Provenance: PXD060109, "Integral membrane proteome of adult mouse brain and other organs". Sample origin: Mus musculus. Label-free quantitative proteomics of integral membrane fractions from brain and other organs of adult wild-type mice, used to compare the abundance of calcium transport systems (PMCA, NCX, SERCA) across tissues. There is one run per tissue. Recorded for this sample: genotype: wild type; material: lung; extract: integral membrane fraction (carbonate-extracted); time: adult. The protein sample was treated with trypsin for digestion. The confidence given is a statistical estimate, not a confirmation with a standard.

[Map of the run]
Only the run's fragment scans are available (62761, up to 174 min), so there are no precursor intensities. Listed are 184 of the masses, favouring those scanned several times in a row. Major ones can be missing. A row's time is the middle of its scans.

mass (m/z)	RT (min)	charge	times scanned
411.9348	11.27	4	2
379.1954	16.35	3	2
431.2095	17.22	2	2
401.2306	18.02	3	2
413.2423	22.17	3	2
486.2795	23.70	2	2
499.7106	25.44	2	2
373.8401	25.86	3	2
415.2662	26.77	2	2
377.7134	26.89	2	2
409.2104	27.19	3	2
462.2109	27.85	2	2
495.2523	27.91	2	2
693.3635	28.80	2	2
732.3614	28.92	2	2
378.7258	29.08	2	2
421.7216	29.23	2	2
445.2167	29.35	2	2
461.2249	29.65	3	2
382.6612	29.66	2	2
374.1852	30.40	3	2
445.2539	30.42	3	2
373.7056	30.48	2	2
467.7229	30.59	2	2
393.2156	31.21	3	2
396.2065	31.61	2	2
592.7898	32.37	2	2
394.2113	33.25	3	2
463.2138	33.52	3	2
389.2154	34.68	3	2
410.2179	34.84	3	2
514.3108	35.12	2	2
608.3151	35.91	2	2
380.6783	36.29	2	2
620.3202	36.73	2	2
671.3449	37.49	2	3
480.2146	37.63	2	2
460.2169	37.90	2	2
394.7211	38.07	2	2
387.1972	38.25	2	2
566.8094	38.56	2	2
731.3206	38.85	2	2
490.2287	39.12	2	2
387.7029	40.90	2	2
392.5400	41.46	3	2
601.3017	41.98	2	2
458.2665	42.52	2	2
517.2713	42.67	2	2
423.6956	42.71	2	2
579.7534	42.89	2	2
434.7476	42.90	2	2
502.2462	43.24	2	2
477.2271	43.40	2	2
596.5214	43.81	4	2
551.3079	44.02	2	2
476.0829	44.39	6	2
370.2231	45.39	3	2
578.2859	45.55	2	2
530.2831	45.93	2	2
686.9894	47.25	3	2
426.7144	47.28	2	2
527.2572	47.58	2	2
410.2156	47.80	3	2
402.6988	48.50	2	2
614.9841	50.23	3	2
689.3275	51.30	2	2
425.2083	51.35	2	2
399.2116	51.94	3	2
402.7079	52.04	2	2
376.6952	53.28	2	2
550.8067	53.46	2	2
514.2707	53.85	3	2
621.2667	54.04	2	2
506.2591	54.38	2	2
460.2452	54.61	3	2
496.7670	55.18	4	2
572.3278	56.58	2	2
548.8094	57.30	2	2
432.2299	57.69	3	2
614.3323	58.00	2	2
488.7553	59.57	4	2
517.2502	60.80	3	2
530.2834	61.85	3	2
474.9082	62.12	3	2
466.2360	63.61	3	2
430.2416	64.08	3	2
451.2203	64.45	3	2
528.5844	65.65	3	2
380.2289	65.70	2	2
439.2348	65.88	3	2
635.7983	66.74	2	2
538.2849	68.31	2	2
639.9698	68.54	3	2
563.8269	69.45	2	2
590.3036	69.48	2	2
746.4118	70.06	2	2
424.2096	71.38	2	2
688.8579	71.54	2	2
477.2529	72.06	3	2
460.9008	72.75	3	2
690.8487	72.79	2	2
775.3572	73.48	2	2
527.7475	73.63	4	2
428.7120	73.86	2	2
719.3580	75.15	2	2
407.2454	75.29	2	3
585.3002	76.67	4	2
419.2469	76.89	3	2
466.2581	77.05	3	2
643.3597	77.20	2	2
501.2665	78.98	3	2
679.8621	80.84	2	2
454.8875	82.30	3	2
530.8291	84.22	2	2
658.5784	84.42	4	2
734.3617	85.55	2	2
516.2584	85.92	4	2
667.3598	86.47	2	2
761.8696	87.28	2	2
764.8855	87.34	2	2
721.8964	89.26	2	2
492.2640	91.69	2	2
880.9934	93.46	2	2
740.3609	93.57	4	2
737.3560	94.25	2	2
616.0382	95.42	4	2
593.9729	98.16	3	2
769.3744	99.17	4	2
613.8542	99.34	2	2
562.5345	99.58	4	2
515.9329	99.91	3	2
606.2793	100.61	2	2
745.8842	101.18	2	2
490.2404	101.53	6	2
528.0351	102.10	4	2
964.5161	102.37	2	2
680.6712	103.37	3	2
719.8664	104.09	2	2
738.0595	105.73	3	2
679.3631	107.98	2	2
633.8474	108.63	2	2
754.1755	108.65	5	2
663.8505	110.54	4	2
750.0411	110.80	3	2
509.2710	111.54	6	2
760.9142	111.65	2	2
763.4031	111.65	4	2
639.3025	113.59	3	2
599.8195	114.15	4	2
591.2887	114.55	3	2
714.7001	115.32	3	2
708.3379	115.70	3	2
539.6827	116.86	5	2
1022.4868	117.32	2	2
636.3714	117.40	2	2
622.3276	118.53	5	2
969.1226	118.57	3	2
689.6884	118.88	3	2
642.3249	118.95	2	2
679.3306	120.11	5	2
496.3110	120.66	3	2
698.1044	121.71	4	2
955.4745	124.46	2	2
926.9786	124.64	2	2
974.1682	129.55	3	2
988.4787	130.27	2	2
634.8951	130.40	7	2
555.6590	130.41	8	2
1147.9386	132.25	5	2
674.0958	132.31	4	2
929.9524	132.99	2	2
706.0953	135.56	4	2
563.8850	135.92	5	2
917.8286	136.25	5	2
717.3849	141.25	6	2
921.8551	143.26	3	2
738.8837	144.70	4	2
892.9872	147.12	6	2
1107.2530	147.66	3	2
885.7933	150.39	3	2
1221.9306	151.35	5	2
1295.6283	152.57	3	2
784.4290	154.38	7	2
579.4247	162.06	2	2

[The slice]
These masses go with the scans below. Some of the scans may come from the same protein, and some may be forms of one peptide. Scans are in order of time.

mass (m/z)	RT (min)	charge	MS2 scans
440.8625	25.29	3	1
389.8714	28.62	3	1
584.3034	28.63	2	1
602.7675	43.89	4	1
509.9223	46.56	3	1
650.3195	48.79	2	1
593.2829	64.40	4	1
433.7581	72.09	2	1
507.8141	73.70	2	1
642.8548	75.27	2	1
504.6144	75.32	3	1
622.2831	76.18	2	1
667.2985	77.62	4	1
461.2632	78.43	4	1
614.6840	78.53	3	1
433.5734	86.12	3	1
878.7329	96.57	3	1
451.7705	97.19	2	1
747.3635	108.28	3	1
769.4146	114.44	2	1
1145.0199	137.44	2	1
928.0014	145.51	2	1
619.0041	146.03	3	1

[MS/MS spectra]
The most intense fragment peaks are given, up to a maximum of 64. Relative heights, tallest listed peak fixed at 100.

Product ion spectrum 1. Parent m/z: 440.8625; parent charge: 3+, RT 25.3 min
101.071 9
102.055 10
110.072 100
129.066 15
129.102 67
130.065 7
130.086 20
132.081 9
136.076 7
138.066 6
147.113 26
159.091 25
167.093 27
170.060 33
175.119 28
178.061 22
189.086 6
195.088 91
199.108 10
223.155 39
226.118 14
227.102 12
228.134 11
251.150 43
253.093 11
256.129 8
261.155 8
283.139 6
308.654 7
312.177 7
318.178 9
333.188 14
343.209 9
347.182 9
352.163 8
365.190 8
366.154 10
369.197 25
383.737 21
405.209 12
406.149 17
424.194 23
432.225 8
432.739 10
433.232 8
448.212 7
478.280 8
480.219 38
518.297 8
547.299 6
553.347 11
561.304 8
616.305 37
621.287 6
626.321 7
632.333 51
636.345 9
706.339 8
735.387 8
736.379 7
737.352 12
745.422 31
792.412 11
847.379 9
Plausible peptides: {"WASEPEHDH(+57.02)R": 0.30, "WASEPEH(+57.02)DHR": 0.10, "another sequence or form": 0.60}
These differ only in where the modification sits.
Peak annotations (first sequence): 102.06 -> imm E, 110.07 -> imm H, 159.09 -> imm W, 175.12 -> y1, 369.20 -> y2, 424.19 -> y6++, 621.29 -> y4, 847.38 -> y6

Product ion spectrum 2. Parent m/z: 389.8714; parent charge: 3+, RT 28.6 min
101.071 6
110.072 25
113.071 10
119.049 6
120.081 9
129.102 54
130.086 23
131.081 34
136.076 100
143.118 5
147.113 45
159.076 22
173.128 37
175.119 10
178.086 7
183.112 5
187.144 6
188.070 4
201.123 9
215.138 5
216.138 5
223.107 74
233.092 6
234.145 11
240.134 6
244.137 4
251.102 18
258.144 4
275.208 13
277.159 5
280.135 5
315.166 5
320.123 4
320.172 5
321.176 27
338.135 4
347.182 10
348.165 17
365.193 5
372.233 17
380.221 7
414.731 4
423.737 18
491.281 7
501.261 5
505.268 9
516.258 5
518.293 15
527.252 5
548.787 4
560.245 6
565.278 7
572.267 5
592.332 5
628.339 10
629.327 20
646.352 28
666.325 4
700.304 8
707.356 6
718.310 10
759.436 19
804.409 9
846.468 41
Plausible peptides: {"ASYSIQNEKK": 0.99}
Peak annotations: 101.07 -> imm Q, 129.10 -> y1-H2O, 130.09 -> y1-NH3, 131.08 -> a2, 136.08 -> imm Y, 147.11 -> y1, 159.08 -> b2, 173.13 -> internal SI-CO, 183.11 -> internal SI-H2O, 201.12 -> internal SI, 223.11 -> internal SY-CO, 233.09 -> internal SY-H2O, 240.13 -> internal EK-H2O, 251.10 -> internal SY, 258.14 -> internal EK, 275.21 -> y2, 315.17 -> y5-NH3++, 320.12 -> internal SYS-H2O, 338.14 -> internal SYS, 380.22 -> y6++, 414.73 -> y7-H2O++, 423.74 -> y7++, 501.26 -> y4-NH3, 505.27 -> y8++, 518.29 -> y4, 548.79 -> y9++, 628.34 -> y5-H2O, 629.33 -> y5-NH3, 646.35 -> y5, 759.44 -> y6, 846.47 -> y7

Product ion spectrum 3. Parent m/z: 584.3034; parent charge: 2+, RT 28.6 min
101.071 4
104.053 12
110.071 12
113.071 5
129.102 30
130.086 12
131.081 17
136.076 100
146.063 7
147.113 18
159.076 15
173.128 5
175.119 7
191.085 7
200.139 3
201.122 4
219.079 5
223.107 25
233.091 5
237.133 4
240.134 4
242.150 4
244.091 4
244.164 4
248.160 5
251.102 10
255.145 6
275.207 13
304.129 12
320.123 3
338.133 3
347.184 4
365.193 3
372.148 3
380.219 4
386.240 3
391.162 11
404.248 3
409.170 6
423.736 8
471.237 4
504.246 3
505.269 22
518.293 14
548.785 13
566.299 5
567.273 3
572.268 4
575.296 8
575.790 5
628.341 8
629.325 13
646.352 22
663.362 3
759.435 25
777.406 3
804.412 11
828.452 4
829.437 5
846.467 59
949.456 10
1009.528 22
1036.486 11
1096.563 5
The same neutral mass as scan 2, in a different charge state and at about the same time. Recurring here: scan 2's y4, y5, y6, y6++, y7, y7++, y8++ and y9++.
Plausible peptides: {"ASYSIQNEKK": 0.99}
Peak annotations: 101.07 -> imm Q, 129.10 -> y1-H2O, 130.09 -> y1-NH3, 131.08 -> a2, 136.08 -> imm Y, 147.11 -> y1, 159.08 -> b2, 173.13 -> internal SI-CO, 201.12 -> internal SI, 223.11 -> internal SY-CO, 233.09 -> internal SY-H2O, 242.15 -> internal IQ, 244.09 -> internal NE, 251.10 -> internal SY, 275.21 -> y2, 304.13 -> b3-H2O, 320.12 -> internal SYS-H2O, 338.13 -> internal SYS, 372.15 -> internal QNE, 380.22 -> y6++, 386.24 -> y3-H2O, 391.16 -> b4-H2O, 404.25 -> y3, 409.17 -> b4, 423.74 -> y7++, 504.25 -> b5-H2O, 505.27 -> y8++, 518.29 -> y4, 548.79 -> y9++, 575.30 -> prec-H2O++, 575.79 -> prec-NH3++, 628.34 -> y5-H2O, 629.33 -> y5-NH3, 646.35 -> y5, 759.44 -> y6, 828.45 -> y7-H2O, 829.44 -> y7-NH3, 846.47 -> y7, 1009.53 -> y8, 1096.56 -> y9

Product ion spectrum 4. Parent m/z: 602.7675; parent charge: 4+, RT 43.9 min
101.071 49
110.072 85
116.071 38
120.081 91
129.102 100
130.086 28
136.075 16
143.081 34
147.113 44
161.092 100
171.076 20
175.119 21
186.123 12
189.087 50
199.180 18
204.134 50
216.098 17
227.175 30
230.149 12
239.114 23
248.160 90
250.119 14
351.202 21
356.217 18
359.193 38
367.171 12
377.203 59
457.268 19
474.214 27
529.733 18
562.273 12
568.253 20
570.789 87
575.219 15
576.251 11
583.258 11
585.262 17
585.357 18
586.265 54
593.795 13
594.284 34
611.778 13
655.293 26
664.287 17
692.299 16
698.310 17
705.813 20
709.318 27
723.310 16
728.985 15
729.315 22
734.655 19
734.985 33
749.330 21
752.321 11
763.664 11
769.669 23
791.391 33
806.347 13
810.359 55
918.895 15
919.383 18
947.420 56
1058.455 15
Plausible peptides: {"TSQTHQNNSTSFQHTDENFGK": 0.99}
Peak annotations: 101.07 -> imm Q, 110.07 -> imm H, 120.08 -> imm F, 129.10 -> y1-H2O, 130.09 -> y1-NH3, 147.11 -> y1, 161.09 -> a2, 171.08 -> b2-H2O, 186.12 -> y2-H2O, 189.09 -> b2, 204.13 -> y2, 216.10 -> internal SQ, 239.11 -> internal TH, 351.20 -> y3, 367.17 -> internal QTH, 474.21 -> y8++, 529.73 -> y9-NH3++, 594.28 -> y5, 611.78 -> y10++, 655.29 -> y11++, 664.29 -> y17+++, 705.81 -> y12++, 709.32 -> y6, 749.33 -> y13++, 769.67 -> y20+++, 806.35 -> y14++, 810.36 -> y7, 918.90 -> y16-NH3++, 947.42 -> y8, 1058.46 -> y9-NH3

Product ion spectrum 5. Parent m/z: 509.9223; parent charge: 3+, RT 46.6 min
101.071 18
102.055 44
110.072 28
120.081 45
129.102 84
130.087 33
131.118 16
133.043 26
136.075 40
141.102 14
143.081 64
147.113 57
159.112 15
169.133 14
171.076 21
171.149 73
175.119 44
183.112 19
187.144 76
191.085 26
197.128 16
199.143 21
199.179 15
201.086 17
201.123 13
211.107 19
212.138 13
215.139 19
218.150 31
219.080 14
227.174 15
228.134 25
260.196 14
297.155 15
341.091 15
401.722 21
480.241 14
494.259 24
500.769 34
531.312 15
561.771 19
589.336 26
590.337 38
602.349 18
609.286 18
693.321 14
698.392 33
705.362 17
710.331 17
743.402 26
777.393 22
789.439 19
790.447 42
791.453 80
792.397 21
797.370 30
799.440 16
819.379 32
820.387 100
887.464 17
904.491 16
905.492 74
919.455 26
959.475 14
Plausible peptides: {"KITSTAESTDFEAK": 0.99}
Peak annotations: 102.06 -> imm E, 120.08 -> imm F, 129.10 -> y1-H2O, 130.09 -> y1-NH3, 147.11 -> y1, 201.12 -> y2-NH3, 218.15 -> y2, 494.26 -> y4, 531.31 -> b5, 602.35 -> b6, 609.29 -> y5, 710.33 -> y6, 797.37 -> y7

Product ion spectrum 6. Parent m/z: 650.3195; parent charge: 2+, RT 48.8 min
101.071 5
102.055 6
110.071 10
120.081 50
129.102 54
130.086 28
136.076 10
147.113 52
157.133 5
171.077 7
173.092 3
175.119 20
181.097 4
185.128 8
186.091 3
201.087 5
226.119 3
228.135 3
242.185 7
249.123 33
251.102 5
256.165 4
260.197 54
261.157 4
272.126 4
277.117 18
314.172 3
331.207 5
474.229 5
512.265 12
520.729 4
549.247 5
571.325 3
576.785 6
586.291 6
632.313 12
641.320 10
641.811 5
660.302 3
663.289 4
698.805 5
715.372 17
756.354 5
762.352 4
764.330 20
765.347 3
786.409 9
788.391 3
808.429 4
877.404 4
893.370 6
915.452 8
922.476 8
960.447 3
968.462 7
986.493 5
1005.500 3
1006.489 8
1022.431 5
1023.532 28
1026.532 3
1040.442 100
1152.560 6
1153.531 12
Plausible peptides: {"FETNNRYDIK": 0.99}
Peak annotations: 102.06 -> imm E, 120.08 -> imm F, 129.10 -> y1-H2O, 130.09 -> y1-NH3, 136.08 -> imm Y, 147.11 -> y1, 242.19 -> y2-H2O, 249.12 -> a2, 260.20 -> y2, 277.12 -> b2, 512.27 -> y8++, 520.73 -> b8++, 576.79 -> y9++, 641.32 -> prec-H2O++, 641.81 -> prec-NH3++, 762.35 -> b6, 808.43 -> y6, 922.48 -> y7, 1005.50 -> y8-H2O, 1006.49 -> y8-NH3, 1022.43 -> b8-H2O, 1023.53 -> y8, 1040.44 -> b8, 1152.56 -> y9, 1153.53 -> b9

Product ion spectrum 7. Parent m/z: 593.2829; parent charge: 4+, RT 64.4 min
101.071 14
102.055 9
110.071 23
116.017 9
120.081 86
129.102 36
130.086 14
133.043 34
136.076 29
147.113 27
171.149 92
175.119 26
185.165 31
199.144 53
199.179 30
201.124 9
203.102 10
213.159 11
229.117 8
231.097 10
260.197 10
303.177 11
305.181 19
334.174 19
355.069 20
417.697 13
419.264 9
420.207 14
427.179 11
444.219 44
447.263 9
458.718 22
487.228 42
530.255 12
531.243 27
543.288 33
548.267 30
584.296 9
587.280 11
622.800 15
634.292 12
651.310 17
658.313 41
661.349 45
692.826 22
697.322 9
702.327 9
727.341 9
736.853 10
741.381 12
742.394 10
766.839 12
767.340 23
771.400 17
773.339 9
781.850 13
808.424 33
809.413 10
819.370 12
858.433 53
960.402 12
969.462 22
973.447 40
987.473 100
Plausible peptides: {"TEM(+15.99)KQEREPVGTC(+57.02)FLQDGTK": 0.99}
Peak annotations: 101.07 -> imm Q, 102.06 -> imm E, 120.08 -> imm F, 129.10 -> y1-H2O, 130.09 -> y1-NH3, 133.04 -> imm C(cam), 147.11 -> y1, 203.10 -> a2, 231.10 -> b2, 305.18 -> y3, 420.21 -> y4, 530.26 -> y5-H2O, 531.24 -> y5-NH3, 548.27 -> y5, 622.80 -> b10++, 634.29 -> b5, 651.31 -> b11++, 661.35 -> y6, 692.83 -> b12-H2O++, 773.34 -> b13-NH3++, 781.85 -> b13++, 808.42 -> y7

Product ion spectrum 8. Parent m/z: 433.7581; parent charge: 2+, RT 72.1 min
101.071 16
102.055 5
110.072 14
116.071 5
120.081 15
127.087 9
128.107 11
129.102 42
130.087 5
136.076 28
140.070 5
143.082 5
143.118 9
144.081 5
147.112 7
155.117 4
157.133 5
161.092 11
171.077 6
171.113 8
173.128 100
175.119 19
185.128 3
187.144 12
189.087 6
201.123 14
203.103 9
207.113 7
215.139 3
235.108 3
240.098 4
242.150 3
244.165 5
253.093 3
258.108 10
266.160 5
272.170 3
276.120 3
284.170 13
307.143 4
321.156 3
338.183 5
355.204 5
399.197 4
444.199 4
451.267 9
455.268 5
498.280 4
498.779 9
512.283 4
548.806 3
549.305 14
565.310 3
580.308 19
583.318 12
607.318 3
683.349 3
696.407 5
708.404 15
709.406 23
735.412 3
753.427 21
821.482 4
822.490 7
Plausible peptides: {"AVLHGEIK": 0.65, "another sequence or form": 0.35}
Peak annotations: 102.06 -> imm E, 110.07 -> imm H, 129.10 -> y1-H2O, 130.09 -> y1-NH3, 143.12 -> a2, 147.11 -> y1, 171.11 -> b2, 565.31 -> y5-H2O, 583.32 -> y5, 607.32 -> b6, 696.41 -> y6
Likely interfering peptide: TVTSSLKELYR, 3+, precursor 432.91. Ions: 175.12 -> y1, 201.12 -> b2, 338.18 -> y2, 451.27 -> y3, 580.31 -> y4, 708.40 -> y5, 821.48 -> y6

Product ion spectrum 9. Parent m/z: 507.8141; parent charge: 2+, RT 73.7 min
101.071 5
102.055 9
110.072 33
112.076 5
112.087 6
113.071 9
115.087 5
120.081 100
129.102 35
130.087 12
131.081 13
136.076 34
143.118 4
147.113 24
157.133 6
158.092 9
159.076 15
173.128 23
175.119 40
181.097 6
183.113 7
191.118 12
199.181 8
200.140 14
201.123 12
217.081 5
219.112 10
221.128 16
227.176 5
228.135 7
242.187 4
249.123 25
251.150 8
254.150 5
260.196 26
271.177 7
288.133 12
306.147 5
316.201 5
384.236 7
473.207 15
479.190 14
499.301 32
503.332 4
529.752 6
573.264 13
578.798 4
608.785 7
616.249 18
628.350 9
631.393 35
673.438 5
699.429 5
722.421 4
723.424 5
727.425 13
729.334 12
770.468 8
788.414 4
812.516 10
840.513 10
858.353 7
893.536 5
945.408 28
Plausible peptides: {"NLRPFVLR": 0.99}
Peak annotations: 112.09 -> imm R-NH3, 120.08 -> imm F, 158.09 -> y1-NH3, 175.12 -> y1, 200.14 -> a2, 228.14 -> b2, 271.18 -> y2-NH3, 316.20 -> y5++, 384.24 -> b3, 499.30 -> prec-NH3++, 631.39 -> y5, 699.43 -> a6, 727.43 -> b6, 770.47 -> y6-NH3, 812.52 -> a7, 840.51 -> b7

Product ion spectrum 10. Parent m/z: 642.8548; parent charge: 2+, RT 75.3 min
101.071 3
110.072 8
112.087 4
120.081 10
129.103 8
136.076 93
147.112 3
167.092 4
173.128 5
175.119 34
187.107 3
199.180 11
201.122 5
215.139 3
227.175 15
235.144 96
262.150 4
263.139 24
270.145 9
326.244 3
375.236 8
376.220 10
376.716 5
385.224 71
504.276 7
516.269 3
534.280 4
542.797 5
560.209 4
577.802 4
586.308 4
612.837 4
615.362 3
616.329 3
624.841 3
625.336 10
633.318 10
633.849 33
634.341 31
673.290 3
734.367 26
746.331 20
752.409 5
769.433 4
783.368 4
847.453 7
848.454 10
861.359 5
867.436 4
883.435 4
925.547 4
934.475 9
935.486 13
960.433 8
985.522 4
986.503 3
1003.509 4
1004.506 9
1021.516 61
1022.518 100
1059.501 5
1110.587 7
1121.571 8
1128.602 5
Plausible peptides: {"LSSLDHTSIRR": 0.55, "another sequence or form": 0.45}
Peak annotations: 110.07 -> imm H, 112.09 -> imm R-NH3, 173.13 -> a2, 175.12 -> y1, 201.12 -> b2, 270.15 -> b3-H2O, 376.22 -> y6-H2O++, 376.72 -> y6-NH3++, 385.22 -> y6++, 516.27 -> b5, 534.28 -> y9-NH3++, 542.80 -> y9++, 577.80 -> y10-NH3++, 586.31 -> y10++, 615.36 -> y5-NH3, 633.85 -> prec-H2O++, 634.34 -> prec-NH3++, 752.41 -> y6-NH3, 769.43 -> y6, 867.44 -> y7-NH3, 1110.59 -> b10

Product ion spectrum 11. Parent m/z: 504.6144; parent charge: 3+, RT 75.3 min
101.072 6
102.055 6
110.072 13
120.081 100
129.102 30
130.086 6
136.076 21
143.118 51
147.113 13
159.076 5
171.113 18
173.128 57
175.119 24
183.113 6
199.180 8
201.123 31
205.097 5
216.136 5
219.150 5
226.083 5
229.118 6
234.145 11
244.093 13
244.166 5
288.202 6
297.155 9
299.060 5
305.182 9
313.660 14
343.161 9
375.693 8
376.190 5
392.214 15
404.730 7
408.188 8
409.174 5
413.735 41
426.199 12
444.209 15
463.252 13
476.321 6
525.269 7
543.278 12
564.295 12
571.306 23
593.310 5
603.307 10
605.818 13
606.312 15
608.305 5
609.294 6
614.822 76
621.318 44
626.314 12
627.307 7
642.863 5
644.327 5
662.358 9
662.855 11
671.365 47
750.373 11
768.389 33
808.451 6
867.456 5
Plausible peptides: {"GLLSSLDH(+57.02)TSIRR": 0.35, "another sequence or form": 0.65}
Peak annotations: 110.07 -> imm H, 143.12 -> a2, 171.11 -> b2, 175.12 -> y1, 404.73 -> y6-H2O++, 413.74 -> y6++, 571.31 -> y9++, 605.82 -> y10-H2O++, 606.31 -> y10-NH3++, 614.82 -> y10++, 662.36 -> y11-H2O++, 662.86 -> y11-NH3++, 671.37 -> y11++, 808.45 -> y6-H2O

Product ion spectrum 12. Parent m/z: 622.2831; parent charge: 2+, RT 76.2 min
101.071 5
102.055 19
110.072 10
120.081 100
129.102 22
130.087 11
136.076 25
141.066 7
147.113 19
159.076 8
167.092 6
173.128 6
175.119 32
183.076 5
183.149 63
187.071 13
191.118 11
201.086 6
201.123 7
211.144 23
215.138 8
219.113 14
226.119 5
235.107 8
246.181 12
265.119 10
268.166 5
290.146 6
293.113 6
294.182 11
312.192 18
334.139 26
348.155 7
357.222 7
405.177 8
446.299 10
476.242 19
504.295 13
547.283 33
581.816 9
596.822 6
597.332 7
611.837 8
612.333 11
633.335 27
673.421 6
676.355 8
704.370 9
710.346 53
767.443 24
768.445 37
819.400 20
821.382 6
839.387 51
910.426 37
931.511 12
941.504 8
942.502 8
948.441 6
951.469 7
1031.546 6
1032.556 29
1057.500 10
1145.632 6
Plausible peptides: {"ADFAEYASVDR": 0.99}
Peak annotations: 102.06 -> imm E, 120.08 -> imm F, 136.08 -> imm Y, 159.08 -> a2, 175.12 -> y1, 183.08 -> internal AE-H2O, 187.07 -> b2, 191.12 -> internal FA-CO, 201.09 -> internal AE, 219.11 -> internal FA, 235.11 -> internal YA, 265.12 -> internal EY-CO, 290.15 -> y2, 293.11 -> internal EY, 334.14 -> b3, 348.16 -> internal FAE, 405.18 -> b4, 476.24 -> y4, 547.28 -> y5, 710.35 -> y6, 821.38 -> y7-H2O, 839.39 -> y7, 910.43 -> y8, 1057.50 -> y9
Likely interfering peptide: RVTFEADENENITVVK, 3+, precursor 621.99. Ions: 147.11 -> y1, 246.18 -> y2, 357.22 -> b3, 446.30 -> y4, 504.30 -> b4, 633.34 -> b5, 673.42 -> y6, 704.37 -> b6, 819.40 -> b7, 948.44 -> b8

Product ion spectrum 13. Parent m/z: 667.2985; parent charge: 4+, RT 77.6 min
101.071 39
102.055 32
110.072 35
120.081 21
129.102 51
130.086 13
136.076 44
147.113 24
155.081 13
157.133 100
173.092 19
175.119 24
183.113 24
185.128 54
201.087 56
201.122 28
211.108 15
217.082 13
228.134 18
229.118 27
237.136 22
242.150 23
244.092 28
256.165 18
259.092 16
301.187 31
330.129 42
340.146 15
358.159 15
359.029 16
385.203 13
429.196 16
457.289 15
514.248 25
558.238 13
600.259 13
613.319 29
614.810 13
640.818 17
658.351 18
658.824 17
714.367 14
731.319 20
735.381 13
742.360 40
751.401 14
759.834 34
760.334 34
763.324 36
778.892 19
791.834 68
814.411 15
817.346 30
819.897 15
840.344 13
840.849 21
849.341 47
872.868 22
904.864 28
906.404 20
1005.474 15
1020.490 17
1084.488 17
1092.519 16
Plausible peptides: {"ALAEEVEVQDGPNDDGEM(+15.99)FM(+15.99)RPGK": 0.99}
Peak annotations: 101.07 -> imm Q, 102.06 -> imm E, 120.08 -> imm F, 129.10 -> y1-H2O, 130.09 -> y1-NH3, 147.11 -> y1, 157.13 -> a2, 185.13 -> b2, 256.17 -> b3, 301.19 -> y3, 330.13 -> internal AEE, 358.16 -> internal EEV, 385.20 -> b4, 429.20 -> internal AEEV, 457.29 -> y4, 514.25 -> b5, 600.26 -> y10++, 613.32 -> b6, 714.37 -> a7, 731.32 -> y13-CH4SO++, 742.36 -> b7, 759.83 -> y14-CH4SO++, 760.33 -> y14-CH4SO++ iso1, 763.32 -> y13++, 791.83 -> y14++, 817.35 -> y15-CH4SO++, 840.34 -> y15-H2O++, 840.85 -> y15-H2O++ iso1, 849.34 -> y15++, 904.86 -> y16-NH3++, 1020.49 -> y9-CH4SO, 1084.49 -> y9

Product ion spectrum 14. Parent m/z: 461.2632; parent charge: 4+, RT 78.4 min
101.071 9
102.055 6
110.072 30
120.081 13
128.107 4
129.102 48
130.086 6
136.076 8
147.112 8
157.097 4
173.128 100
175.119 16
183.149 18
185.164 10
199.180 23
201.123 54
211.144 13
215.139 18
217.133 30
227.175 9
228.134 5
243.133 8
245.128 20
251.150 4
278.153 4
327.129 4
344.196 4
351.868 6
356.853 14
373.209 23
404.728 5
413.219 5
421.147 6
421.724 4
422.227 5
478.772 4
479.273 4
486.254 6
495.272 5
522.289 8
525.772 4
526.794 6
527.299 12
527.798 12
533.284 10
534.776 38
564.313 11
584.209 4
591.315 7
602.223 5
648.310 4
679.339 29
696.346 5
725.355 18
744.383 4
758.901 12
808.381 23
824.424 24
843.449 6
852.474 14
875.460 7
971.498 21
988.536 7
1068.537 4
Plausible peptides: {"LLVGVDEKLNTEDIKR": 0.90}
Peak annotations: 102.06 -> imm E, 175.12 -> y1, 199.18 -> a2, 227.18 -> b2, 486.25 -> y8-NH3++, 744.38 -> y6-NH3, 758.90 -> y13++, 875.46 -> y7, 988.54 -> y8

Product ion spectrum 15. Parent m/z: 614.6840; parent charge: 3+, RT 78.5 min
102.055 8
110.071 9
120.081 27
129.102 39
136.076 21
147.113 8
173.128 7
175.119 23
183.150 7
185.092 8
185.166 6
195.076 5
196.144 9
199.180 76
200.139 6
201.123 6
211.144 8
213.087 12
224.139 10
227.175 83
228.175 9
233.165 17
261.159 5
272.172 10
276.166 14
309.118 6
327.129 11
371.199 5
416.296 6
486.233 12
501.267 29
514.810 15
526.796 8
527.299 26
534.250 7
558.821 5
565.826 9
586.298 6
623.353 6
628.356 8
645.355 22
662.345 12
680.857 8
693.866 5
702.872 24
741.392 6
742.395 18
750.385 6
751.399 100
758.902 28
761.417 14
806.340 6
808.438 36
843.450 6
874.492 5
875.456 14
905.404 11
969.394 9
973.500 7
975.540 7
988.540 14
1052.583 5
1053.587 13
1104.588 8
The same neutral mass as scan 14, at another charge and at about the same time. The peaks in common include scan 14's b2, y1, y7, y8 and y13++.
Plausible peptides: {"LLVGVDEKLNTEDIKR": 0.99}
Peak annotations: 102.06 -> imm E, 175.12 -> y1, 199.18 -> a2, 200.14 -> y3-NH3++, 227.18 -> b2, 416.30 -> y3, 558.82 -> y9++, 623.35 -> y10++, 680.86 -> y11++, 750.39 -> y13-NH3++, 758.90 -> y13++, 761.42 -> y6, 808.44 -> y14++, 875.46 -> y7, 988.54 -> y8

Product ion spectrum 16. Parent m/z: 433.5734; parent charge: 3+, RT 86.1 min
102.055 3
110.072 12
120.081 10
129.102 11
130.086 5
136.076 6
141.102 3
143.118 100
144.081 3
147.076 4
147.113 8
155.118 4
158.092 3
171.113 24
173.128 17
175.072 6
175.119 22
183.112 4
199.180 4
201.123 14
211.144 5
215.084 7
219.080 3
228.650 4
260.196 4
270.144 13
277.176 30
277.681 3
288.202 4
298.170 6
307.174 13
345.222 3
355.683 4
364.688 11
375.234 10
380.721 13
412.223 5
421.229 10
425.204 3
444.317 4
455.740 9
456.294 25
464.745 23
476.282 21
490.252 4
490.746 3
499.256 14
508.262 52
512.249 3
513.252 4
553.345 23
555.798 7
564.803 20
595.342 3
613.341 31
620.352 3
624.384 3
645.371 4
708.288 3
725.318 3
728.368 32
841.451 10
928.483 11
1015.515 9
Plausible peptides: {"GLLSSLDHTSIR": 0.99}
Peak annotations: 110.07 -> imm H, 143.12 -> a2, 147.08 -> internal SS-CO, 158.09 -> y1-NH3, 171.11 -> b2, 173.13 -> internal LS-CO, 175.07 -> internal SS, 175.12 -> y1, 183.11 -> internal LS-H2O, 201.12 -> internal LS, 288.20 -> y2, 298.17 -> y5-H2O++, 307.17 -> y5++, 355.68 -> y6-H2O++, 364.69 -> y6++, 375.23 -> y3, 421.23 -> y7++, 455.74 -> y8-H2O++, 464.75 -> y8++, 476.28 -> y4, 499.26 -> y9-H2O++, 508.26 -> y9++, 555.80 -> y10-H2O++, 564.80 -> y10++, 613.34 -> y5, 728.37 -> y6, 841.45 -> y7, 928.48 -> y8, 1015.52 -> y9

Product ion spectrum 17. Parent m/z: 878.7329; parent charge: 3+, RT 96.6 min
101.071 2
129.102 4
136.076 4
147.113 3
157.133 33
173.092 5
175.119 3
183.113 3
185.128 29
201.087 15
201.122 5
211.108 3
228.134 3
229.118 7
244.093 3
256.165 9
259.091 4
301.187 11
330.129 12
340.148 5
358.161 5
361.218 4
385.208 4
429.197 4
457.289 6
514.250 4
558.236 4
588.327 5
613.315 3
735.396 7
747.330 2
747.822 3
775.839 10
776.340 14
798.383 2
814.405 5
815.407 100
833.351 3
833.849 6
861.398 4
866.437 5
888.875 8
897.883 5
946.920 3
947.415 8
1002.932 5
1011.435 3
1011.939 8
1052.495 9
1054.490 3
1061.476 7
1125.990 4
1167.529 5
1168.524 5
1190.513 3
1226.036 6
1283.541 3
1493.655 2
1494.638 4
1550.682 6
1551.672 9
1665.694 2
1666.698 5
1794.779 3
Against scan 13, this peptide measures about 31.99 Da lighter. Recurring here: that scan's b2, b3, b4, b5, b6, y1, y3 and y4. Moved by the same mass, divided by the ion's charge: that scan's y9 to 1052.50, y13++ to 747.33, y14++ to 775.84, y15++ to 833.35.
Plausible peptides: {"ALAEEVEVQDGPNDDGEMFMRPGK": 0.99}
Peak annotations: 101.07 -> imm Q, 129.10 -> y1-H2O, 147.11 -> y1, 157.13 -> a2, 185.13 -> b2, 256.17 -> b3, 301.19 -> y3, 330.13 -> internal AEE, 340.15 -> internal EEV-H2O, 358.16 -> internal EEV, 385.21 -> b4, 429.20 -> internal AEEV, 457.29 -> y4, 514.25 -> b5, 588.33 -> y5, 613.32 -> b6, 735.40 -> y6, 747.33 -> y13++, 775.84 -> y14++, 776.34 -> y14++ iso1, 833.35 -> y15++, 833.85 -> y15++ iso1, 866.44 -> y7, 888.88 -> y16-NH3++, 946.92 -> y17++, 1002.93 -> y18-NH3++, 1011.44 -> y18++, 1052.50 -> y9, 1167.53 -> y10, 1168.52 -> y10 iso1, 1493.66 -> y13, 1550.68 -> y14, 1665.69 -> y15

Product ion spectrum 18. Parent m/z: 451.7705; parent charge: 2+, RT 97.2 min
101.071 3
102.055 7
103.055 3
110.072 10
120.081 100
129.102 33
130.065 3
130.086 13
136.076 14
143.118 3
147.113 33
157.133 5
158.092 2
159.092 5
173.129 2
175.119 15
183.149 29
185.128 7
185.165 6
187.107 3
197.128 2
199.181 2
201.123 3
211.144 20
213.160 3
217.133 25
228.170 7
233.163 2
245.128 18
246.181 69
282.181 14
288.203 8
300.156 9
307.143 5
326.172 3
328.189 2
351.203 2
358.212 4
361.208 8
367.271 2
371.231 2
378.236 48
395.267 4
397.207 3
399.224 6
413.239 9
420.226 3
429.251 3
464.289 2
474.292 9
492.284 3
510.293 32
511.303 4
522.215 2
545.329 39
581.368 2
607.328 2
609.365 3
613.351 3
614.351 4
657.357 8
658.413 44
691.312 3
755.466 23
Plausible peptides: {"FPLALDVK": 0.99}
Peak annotations: 120.08 -> imm F, 129.10 -> y1-H2O, 130.09 -> y1-NH3, 147.11 -> y1, 157.13 -> internal LA-CO, 183.15 -> internal PL-CO, 185.13 -> internal LA, 211.14 -> internal PL, 217.13 -> a2, 228.17 -> y2-H2O, 245.13 -> b2, 246.18 -> y2, 282.18 -> internal PLA, 300.16 -> internal ALD, 328.19 -> internal LDV, 358.21 -> b3, 361.21 -> y3, 378.24 -> y7++, 395.27 -> internal PLAL, 399.22 -> internal ALDV, 413.24 -> internal LALD, 429.25 -> b4, 474.29 -> y4, 510.29 -> internal PLALD, 545.33 -> y5, 657.36 -> b6, 658.41 -> y6, 755.47 -> y7

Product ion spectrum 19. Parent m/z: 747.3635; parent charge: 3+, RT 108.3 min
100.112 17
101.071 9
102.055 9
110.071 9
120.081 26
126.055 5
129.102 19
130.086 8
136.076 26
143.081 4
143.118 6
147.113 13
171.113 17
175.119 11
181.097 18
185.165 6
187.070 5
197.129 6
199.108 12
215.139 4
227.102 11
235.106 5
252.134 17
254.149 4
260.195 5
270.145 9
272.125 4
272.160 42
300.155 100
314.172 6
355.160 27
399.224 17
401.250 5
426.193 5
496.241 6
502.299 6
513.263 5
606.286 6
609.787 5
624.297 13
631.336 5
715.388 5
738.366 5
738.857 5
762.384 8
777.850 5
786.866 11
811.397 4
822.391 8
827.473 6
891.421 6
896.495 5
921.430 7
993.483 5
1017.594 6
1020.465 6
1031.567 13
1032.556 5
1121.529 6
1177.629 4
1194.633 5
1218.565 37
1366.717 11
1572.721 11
Plausible peptides: {"(+42.01)-SGLVPTAPEQPTEEMENQIK": 0.99}
Peak annotations: 101.07 -> imm Q, 102.06 -> a1, 129.10 -> y1-H2O, 130.09 -> y1-NH3, 143.12 -> internal GL-CO, 147.11 -> y1, 171.11 -> internal GL, 181.10 -> internal PT-H2O, 187.07 -> b2, 197.13 -> internal VP, 199.11 -> internal PT, 227.10 -> internal PE, 252.13 -> internal PTA-H2O, 260.20 -> y2, 270.15 -> internal PTA, 272.16 -> a3, 300.16 -> b3, 355.16 -> internal PEQ, 399.22 -> b4, 496.24 -> internal PTAPE, 502.30 -> y4, 609.79 -> y10++, 624.30 -> internal PTAPEQ, 631.34 -> y5, 762.38 -> y6, 777.85 -> y13-H2O++, 786.87 -> y13++, 822.39 -> y14++, 891.42 -> y7, 921.43 -> y16++, 1020.47 -> y8, 1121.53 -> y9, 1218.57 -> y10, 1572.72 -> y13

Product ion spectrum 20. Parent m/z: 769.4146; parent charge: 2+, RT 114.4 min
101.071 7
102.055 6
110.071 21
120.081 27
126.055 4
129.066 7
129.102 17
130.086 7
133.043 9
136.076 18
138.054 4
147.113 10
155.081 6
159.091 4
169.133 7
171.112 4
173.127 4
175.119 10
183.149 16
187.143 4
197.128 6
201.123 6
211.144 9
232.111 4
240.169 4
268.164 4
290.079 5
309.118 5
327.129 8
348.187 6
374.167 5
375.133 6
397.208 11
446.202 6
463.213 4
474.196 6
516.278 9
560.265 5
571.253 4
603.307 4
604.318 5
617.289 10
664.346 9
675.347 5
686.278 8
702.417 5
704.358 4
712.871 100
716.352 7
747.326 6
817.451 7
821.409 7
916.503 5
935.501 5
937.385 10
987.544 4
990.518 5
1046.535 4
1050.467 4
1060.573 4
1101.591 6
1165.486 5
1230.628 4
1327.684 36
Plausible peptides: {"IPPENAVDEILTAR": 0.99}
Peak annotations: 102.06 -> imm E, 175.12 -> y1, 183.15 -> a2, 211.14 -> b2, 664.35 -> y12++, 702.42 -> y6, 704.36 -> b7-NH3, 712.87 -> y13++, 817.45 -> y7, 916.50 -> y8, 987.54 -> y9, 1101.59 -> y10, 1230.63 -> y11, 1327.68 -> y12

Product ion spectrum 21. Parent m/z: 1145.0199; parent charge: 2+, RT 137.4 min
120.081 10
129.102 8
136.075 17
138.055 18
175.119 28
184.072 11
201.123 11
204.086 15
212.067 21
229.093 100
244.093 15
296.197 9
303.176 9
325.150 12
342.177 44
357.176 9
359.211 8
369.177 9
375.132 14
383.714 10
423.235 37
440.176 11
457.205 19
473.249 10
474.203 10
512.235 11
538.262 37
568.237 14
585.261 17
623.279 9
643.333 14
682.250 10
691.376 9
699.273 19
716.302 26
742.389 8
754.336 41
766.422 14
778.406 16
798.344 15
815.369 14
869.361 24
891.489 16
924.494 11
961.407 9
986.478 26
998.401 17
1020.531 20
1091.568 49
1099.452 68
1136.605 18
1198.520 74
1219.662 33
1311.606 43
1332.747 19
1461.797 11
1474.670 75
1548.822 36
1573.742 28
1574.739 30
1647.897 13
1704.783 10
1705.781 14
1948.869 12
Plausible peptides: {"NNIDQMVYIVTEDTDDFTR": 0.99}
Peak annotations: 120.08 -> imm F, 136.08 -> imm Y, 175.12 -> y1, 212.07 -> b2-NH3, 229.09 -> b2, 244.09 -> internal DQ, 325.15 -> b3-NH3, 342.18 -> b3, 357.18 -> internal IDQ, 375.13 -> internal DQM, 423.24 -> y3, 440.18 -> b4-NH3, 457.21 -> b4, 474.20 -> internal DQMV, 538.26 -> y4, 568.24 -> b5-NH3, 585.26 -> b5, 699.27 -> b6-NH3, 716.30 -> b6, 754.34 -> y6, 798.34 -> b7-NH3, 815.37 -> b7, 869.36 -> y7, 961.41 -> b8-NH3, 998.40 -> y8, 1099.45 -> y9, 1198.52 -> y10, 1311.61 -> y11, 1474.67 -> y12, 1573.74 -> y13, 1574.74 -> y13 iso1, 1704.78 -> y14, 1705.78 -> y14 iso1
Likely interfering peptide: LSLEAEVSELKAELSSLQTSR, 2+, precursor 1145.61. Ions: 201.12 -> b2, 643.33 -> b6, 691.38 -> y6, 778.41 -> y7, 891.49 -> y8, 1020.53 -> y9, 1091.57 -> y10, 1219.66 -> y11, 1332.75 -> y12, 1461.80 -> y13, 1548.82 -> y14, 1647.90 -> y15

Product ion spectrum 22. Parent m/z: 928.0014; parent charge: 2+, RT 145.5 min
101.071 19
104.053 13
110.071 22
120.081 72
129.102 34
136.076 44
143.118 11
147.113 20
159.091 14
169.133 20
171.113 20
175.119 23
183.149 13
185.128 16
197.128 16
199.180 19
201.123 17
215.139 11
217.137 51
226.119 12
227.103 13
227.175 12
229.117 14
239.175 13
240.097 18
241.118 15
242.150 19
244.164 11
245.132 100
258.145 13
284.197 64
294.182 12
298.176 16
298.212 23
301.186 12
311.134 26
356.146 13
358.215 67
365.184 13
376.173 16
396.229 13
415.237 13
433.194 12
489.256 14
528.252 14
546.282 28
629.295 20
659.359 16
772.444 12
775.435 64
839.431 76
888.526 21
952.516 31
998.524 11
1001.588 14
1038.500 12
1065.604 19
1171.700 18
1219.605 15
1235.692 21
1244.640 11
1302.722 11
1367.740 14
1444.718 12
Plausible peptides: {"MLLMMGLLLPLTYAM(+15.99)K": 0.99}
Peak annotations: 104.05 -> imm M, 129.10 -> y1-H2O, 136.08 -> imm Y, 147.11 -> y1, 217.14 -> a2, 245.13 -> b2, 284.20 -> internal GLL, 301.19 -> y3-CH4SO, 358.22 -> b3, 365.18 -> y3, 376.17 -> internal LMM, 415.24 -> internal MGLL, 433.19 -> internal LMMG, 489.26 -> b4, 528.25 -> y4, 629.30 -> y5, 775.44 -> y7-CH4SO, 839.43 -> y7, 952.52 -> y8, 1065.60 -> y9, 1171.70 -> y11-CH4SO, 1235.69 -> y11

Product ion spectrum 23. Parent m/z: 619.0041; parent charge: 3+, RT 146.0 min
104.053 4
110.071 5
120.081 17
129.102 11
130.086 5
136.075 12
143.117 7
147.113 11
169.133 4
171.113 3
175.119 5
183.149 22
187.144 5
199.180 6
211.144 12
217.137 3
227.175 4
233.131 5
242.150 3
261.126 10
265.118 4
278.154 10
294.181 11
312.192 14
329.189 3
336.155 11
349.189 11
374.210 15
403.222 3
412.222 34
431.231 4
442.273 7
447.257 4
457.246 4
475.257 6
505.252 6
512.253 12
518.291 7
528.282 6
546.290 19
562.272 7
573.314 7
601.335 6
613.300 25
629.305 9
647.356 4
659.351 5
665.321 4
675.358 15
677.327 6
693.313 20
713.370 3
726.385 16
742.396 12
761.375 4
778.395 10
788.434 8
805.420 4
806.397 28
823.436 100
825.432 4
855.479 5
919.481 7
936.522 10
Plausible peptides: {"M(+15.99)LLMMGLLLPLTYAMK": 0.98}
Peak annotations: 104.05 -> imm M, 129.10 -> y1-H2O, 130.09 -> y1-NH3, 136.08 -> imm Y, 143.12 -> internal GL-CO, 147.11 -> y1, 171.11 -> internal GL, 183.15 -> internal LP-CO, 199.18 -> internal LL-CO, 211.14 -> internal LP, 227.18 -> internal LL, 233.13 -> a2, 261.13 -> b2, 265.12 -> internal TY, 278.15 -> y2, 294.18 -> internal PLT-H2O, 312.19 -> internal PLT, 336.16 -> internal TYA, 349.19 -> y3, 374.21 -> b3, 412.22 -> y7++, 475.26 -> internal PLTY, 505.25 -> b4, 512.25 -> y4, 546.29 -> internal PLTYA, 613.30 -> y5, 665.32 -> a6, 677.33 -> internal PLTYAM, 693.31 -> b6, 726.39 -> y6, 742.40 -> b7-CH4SO, 805.42 -> y7-H2O, 806.40 -> b7, 823.44 -> y7, 855.48 -> b8-CH4SO, 919.48 -> b8, 936.52 -> y8

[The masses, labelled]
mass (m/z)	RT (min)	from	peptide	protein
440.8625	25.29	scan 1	WASEPEHDH(+57.02)R (only a guess)	Cyc1, if the peptide is right
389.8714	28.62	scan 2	ASYSIQNEKK	Plscr4
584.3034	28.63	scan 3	ASYSIQNEKK	Plscr4
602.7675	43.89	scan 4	TSQTHQNNSTSFQHTDENFGK	Slco4c1
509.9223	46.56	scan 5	KITSTAESTDFEAK	Slco4c1
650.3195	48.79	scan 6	FETNNRYDIK	Plscr4
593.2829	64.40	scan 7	TEM(+15.99)KQEREPVGTC(+57.02)FLQDGTK	Itgav
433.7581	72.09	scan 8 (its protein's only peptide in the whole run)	AVLHGEIK (uncertain)	Pdia2, if the peptide is right (rests on one peptide)
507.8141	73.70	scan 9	NLRPFVLR	Plscr4
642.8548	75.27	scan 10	LSSLDHTSIRR (uncertain)	Cyc1, if the peptide is right
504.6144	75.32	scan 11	GLLSSLDH(+57.02)TSIRR (only a guess)	Cyc1, if the peptide is right
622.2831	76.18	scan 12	ADFAEYASVDR	Pag1
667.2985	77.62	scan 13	ALAEEVEVQDGPNDDGEM(+15.99)FM(+15.99)RPGK	Cyc1
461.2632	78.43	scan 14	LLVGVDEKLNTEDIKR	Acly
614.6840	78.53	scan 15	LLVGVDEKLNTEDIKR	Acly
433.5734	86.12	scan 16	GLLSSLDHTSIR	Cyc1
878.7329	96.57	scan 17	ALAEEVEVQDGPNDDGEMFMRPGK	Cyc1
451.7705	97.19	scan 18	FPLALDVK	Plscr4
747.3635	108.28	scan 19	(+42.01)-SGLVPTAPEQPTEEMENQIK	Plscr4
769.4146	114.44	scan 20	IPPENAVDEILTAR	Pag1
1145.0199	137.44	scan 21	NNIDQMVYIVTEDTDDFTR	Plscr4
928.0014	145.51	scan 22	MLLMMGLLLPLTYAM(+15.99)K	Cyc1
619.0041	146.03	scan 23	M(+15.99)LLMMGLLLPLTYAMK	Cyc1

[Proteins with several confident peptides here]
- Scans 2, 3, 6, 9, 18, 19 and 21: 6 peptides of Phospholipid scramblase 4 (Plscr4, P58196). These scans cover residues 2-21, 133-161, 166-173, 227-236 and 292-299 of its 326 residues.
- Scans 4 and 5: 2 peptides of Solute carrier organic anion transporter family member 4C1 (Slco4c1, Q8BGD4). These scans cover residues 345-365 and 551-564 of its 722 residues.
- Scans 12 and 20: 2 peptides of Phosphoprotein associated with glycosphingolipid-enriched microdomains 1 (Pag1, Q3U1F9). These scans cover residues 138-151 and 219-229 of its 429 residues.
- Scans 13, 16, 17, 22 and 23: 3 peptides of Cytochrome c1, heme protein, mitochondrial (Cyc1, Q9D0M3). These scans cover residues 100-111, 147-170 and 292-307 of its 325 residues. Scans 1, 10 and 11 may belong here too.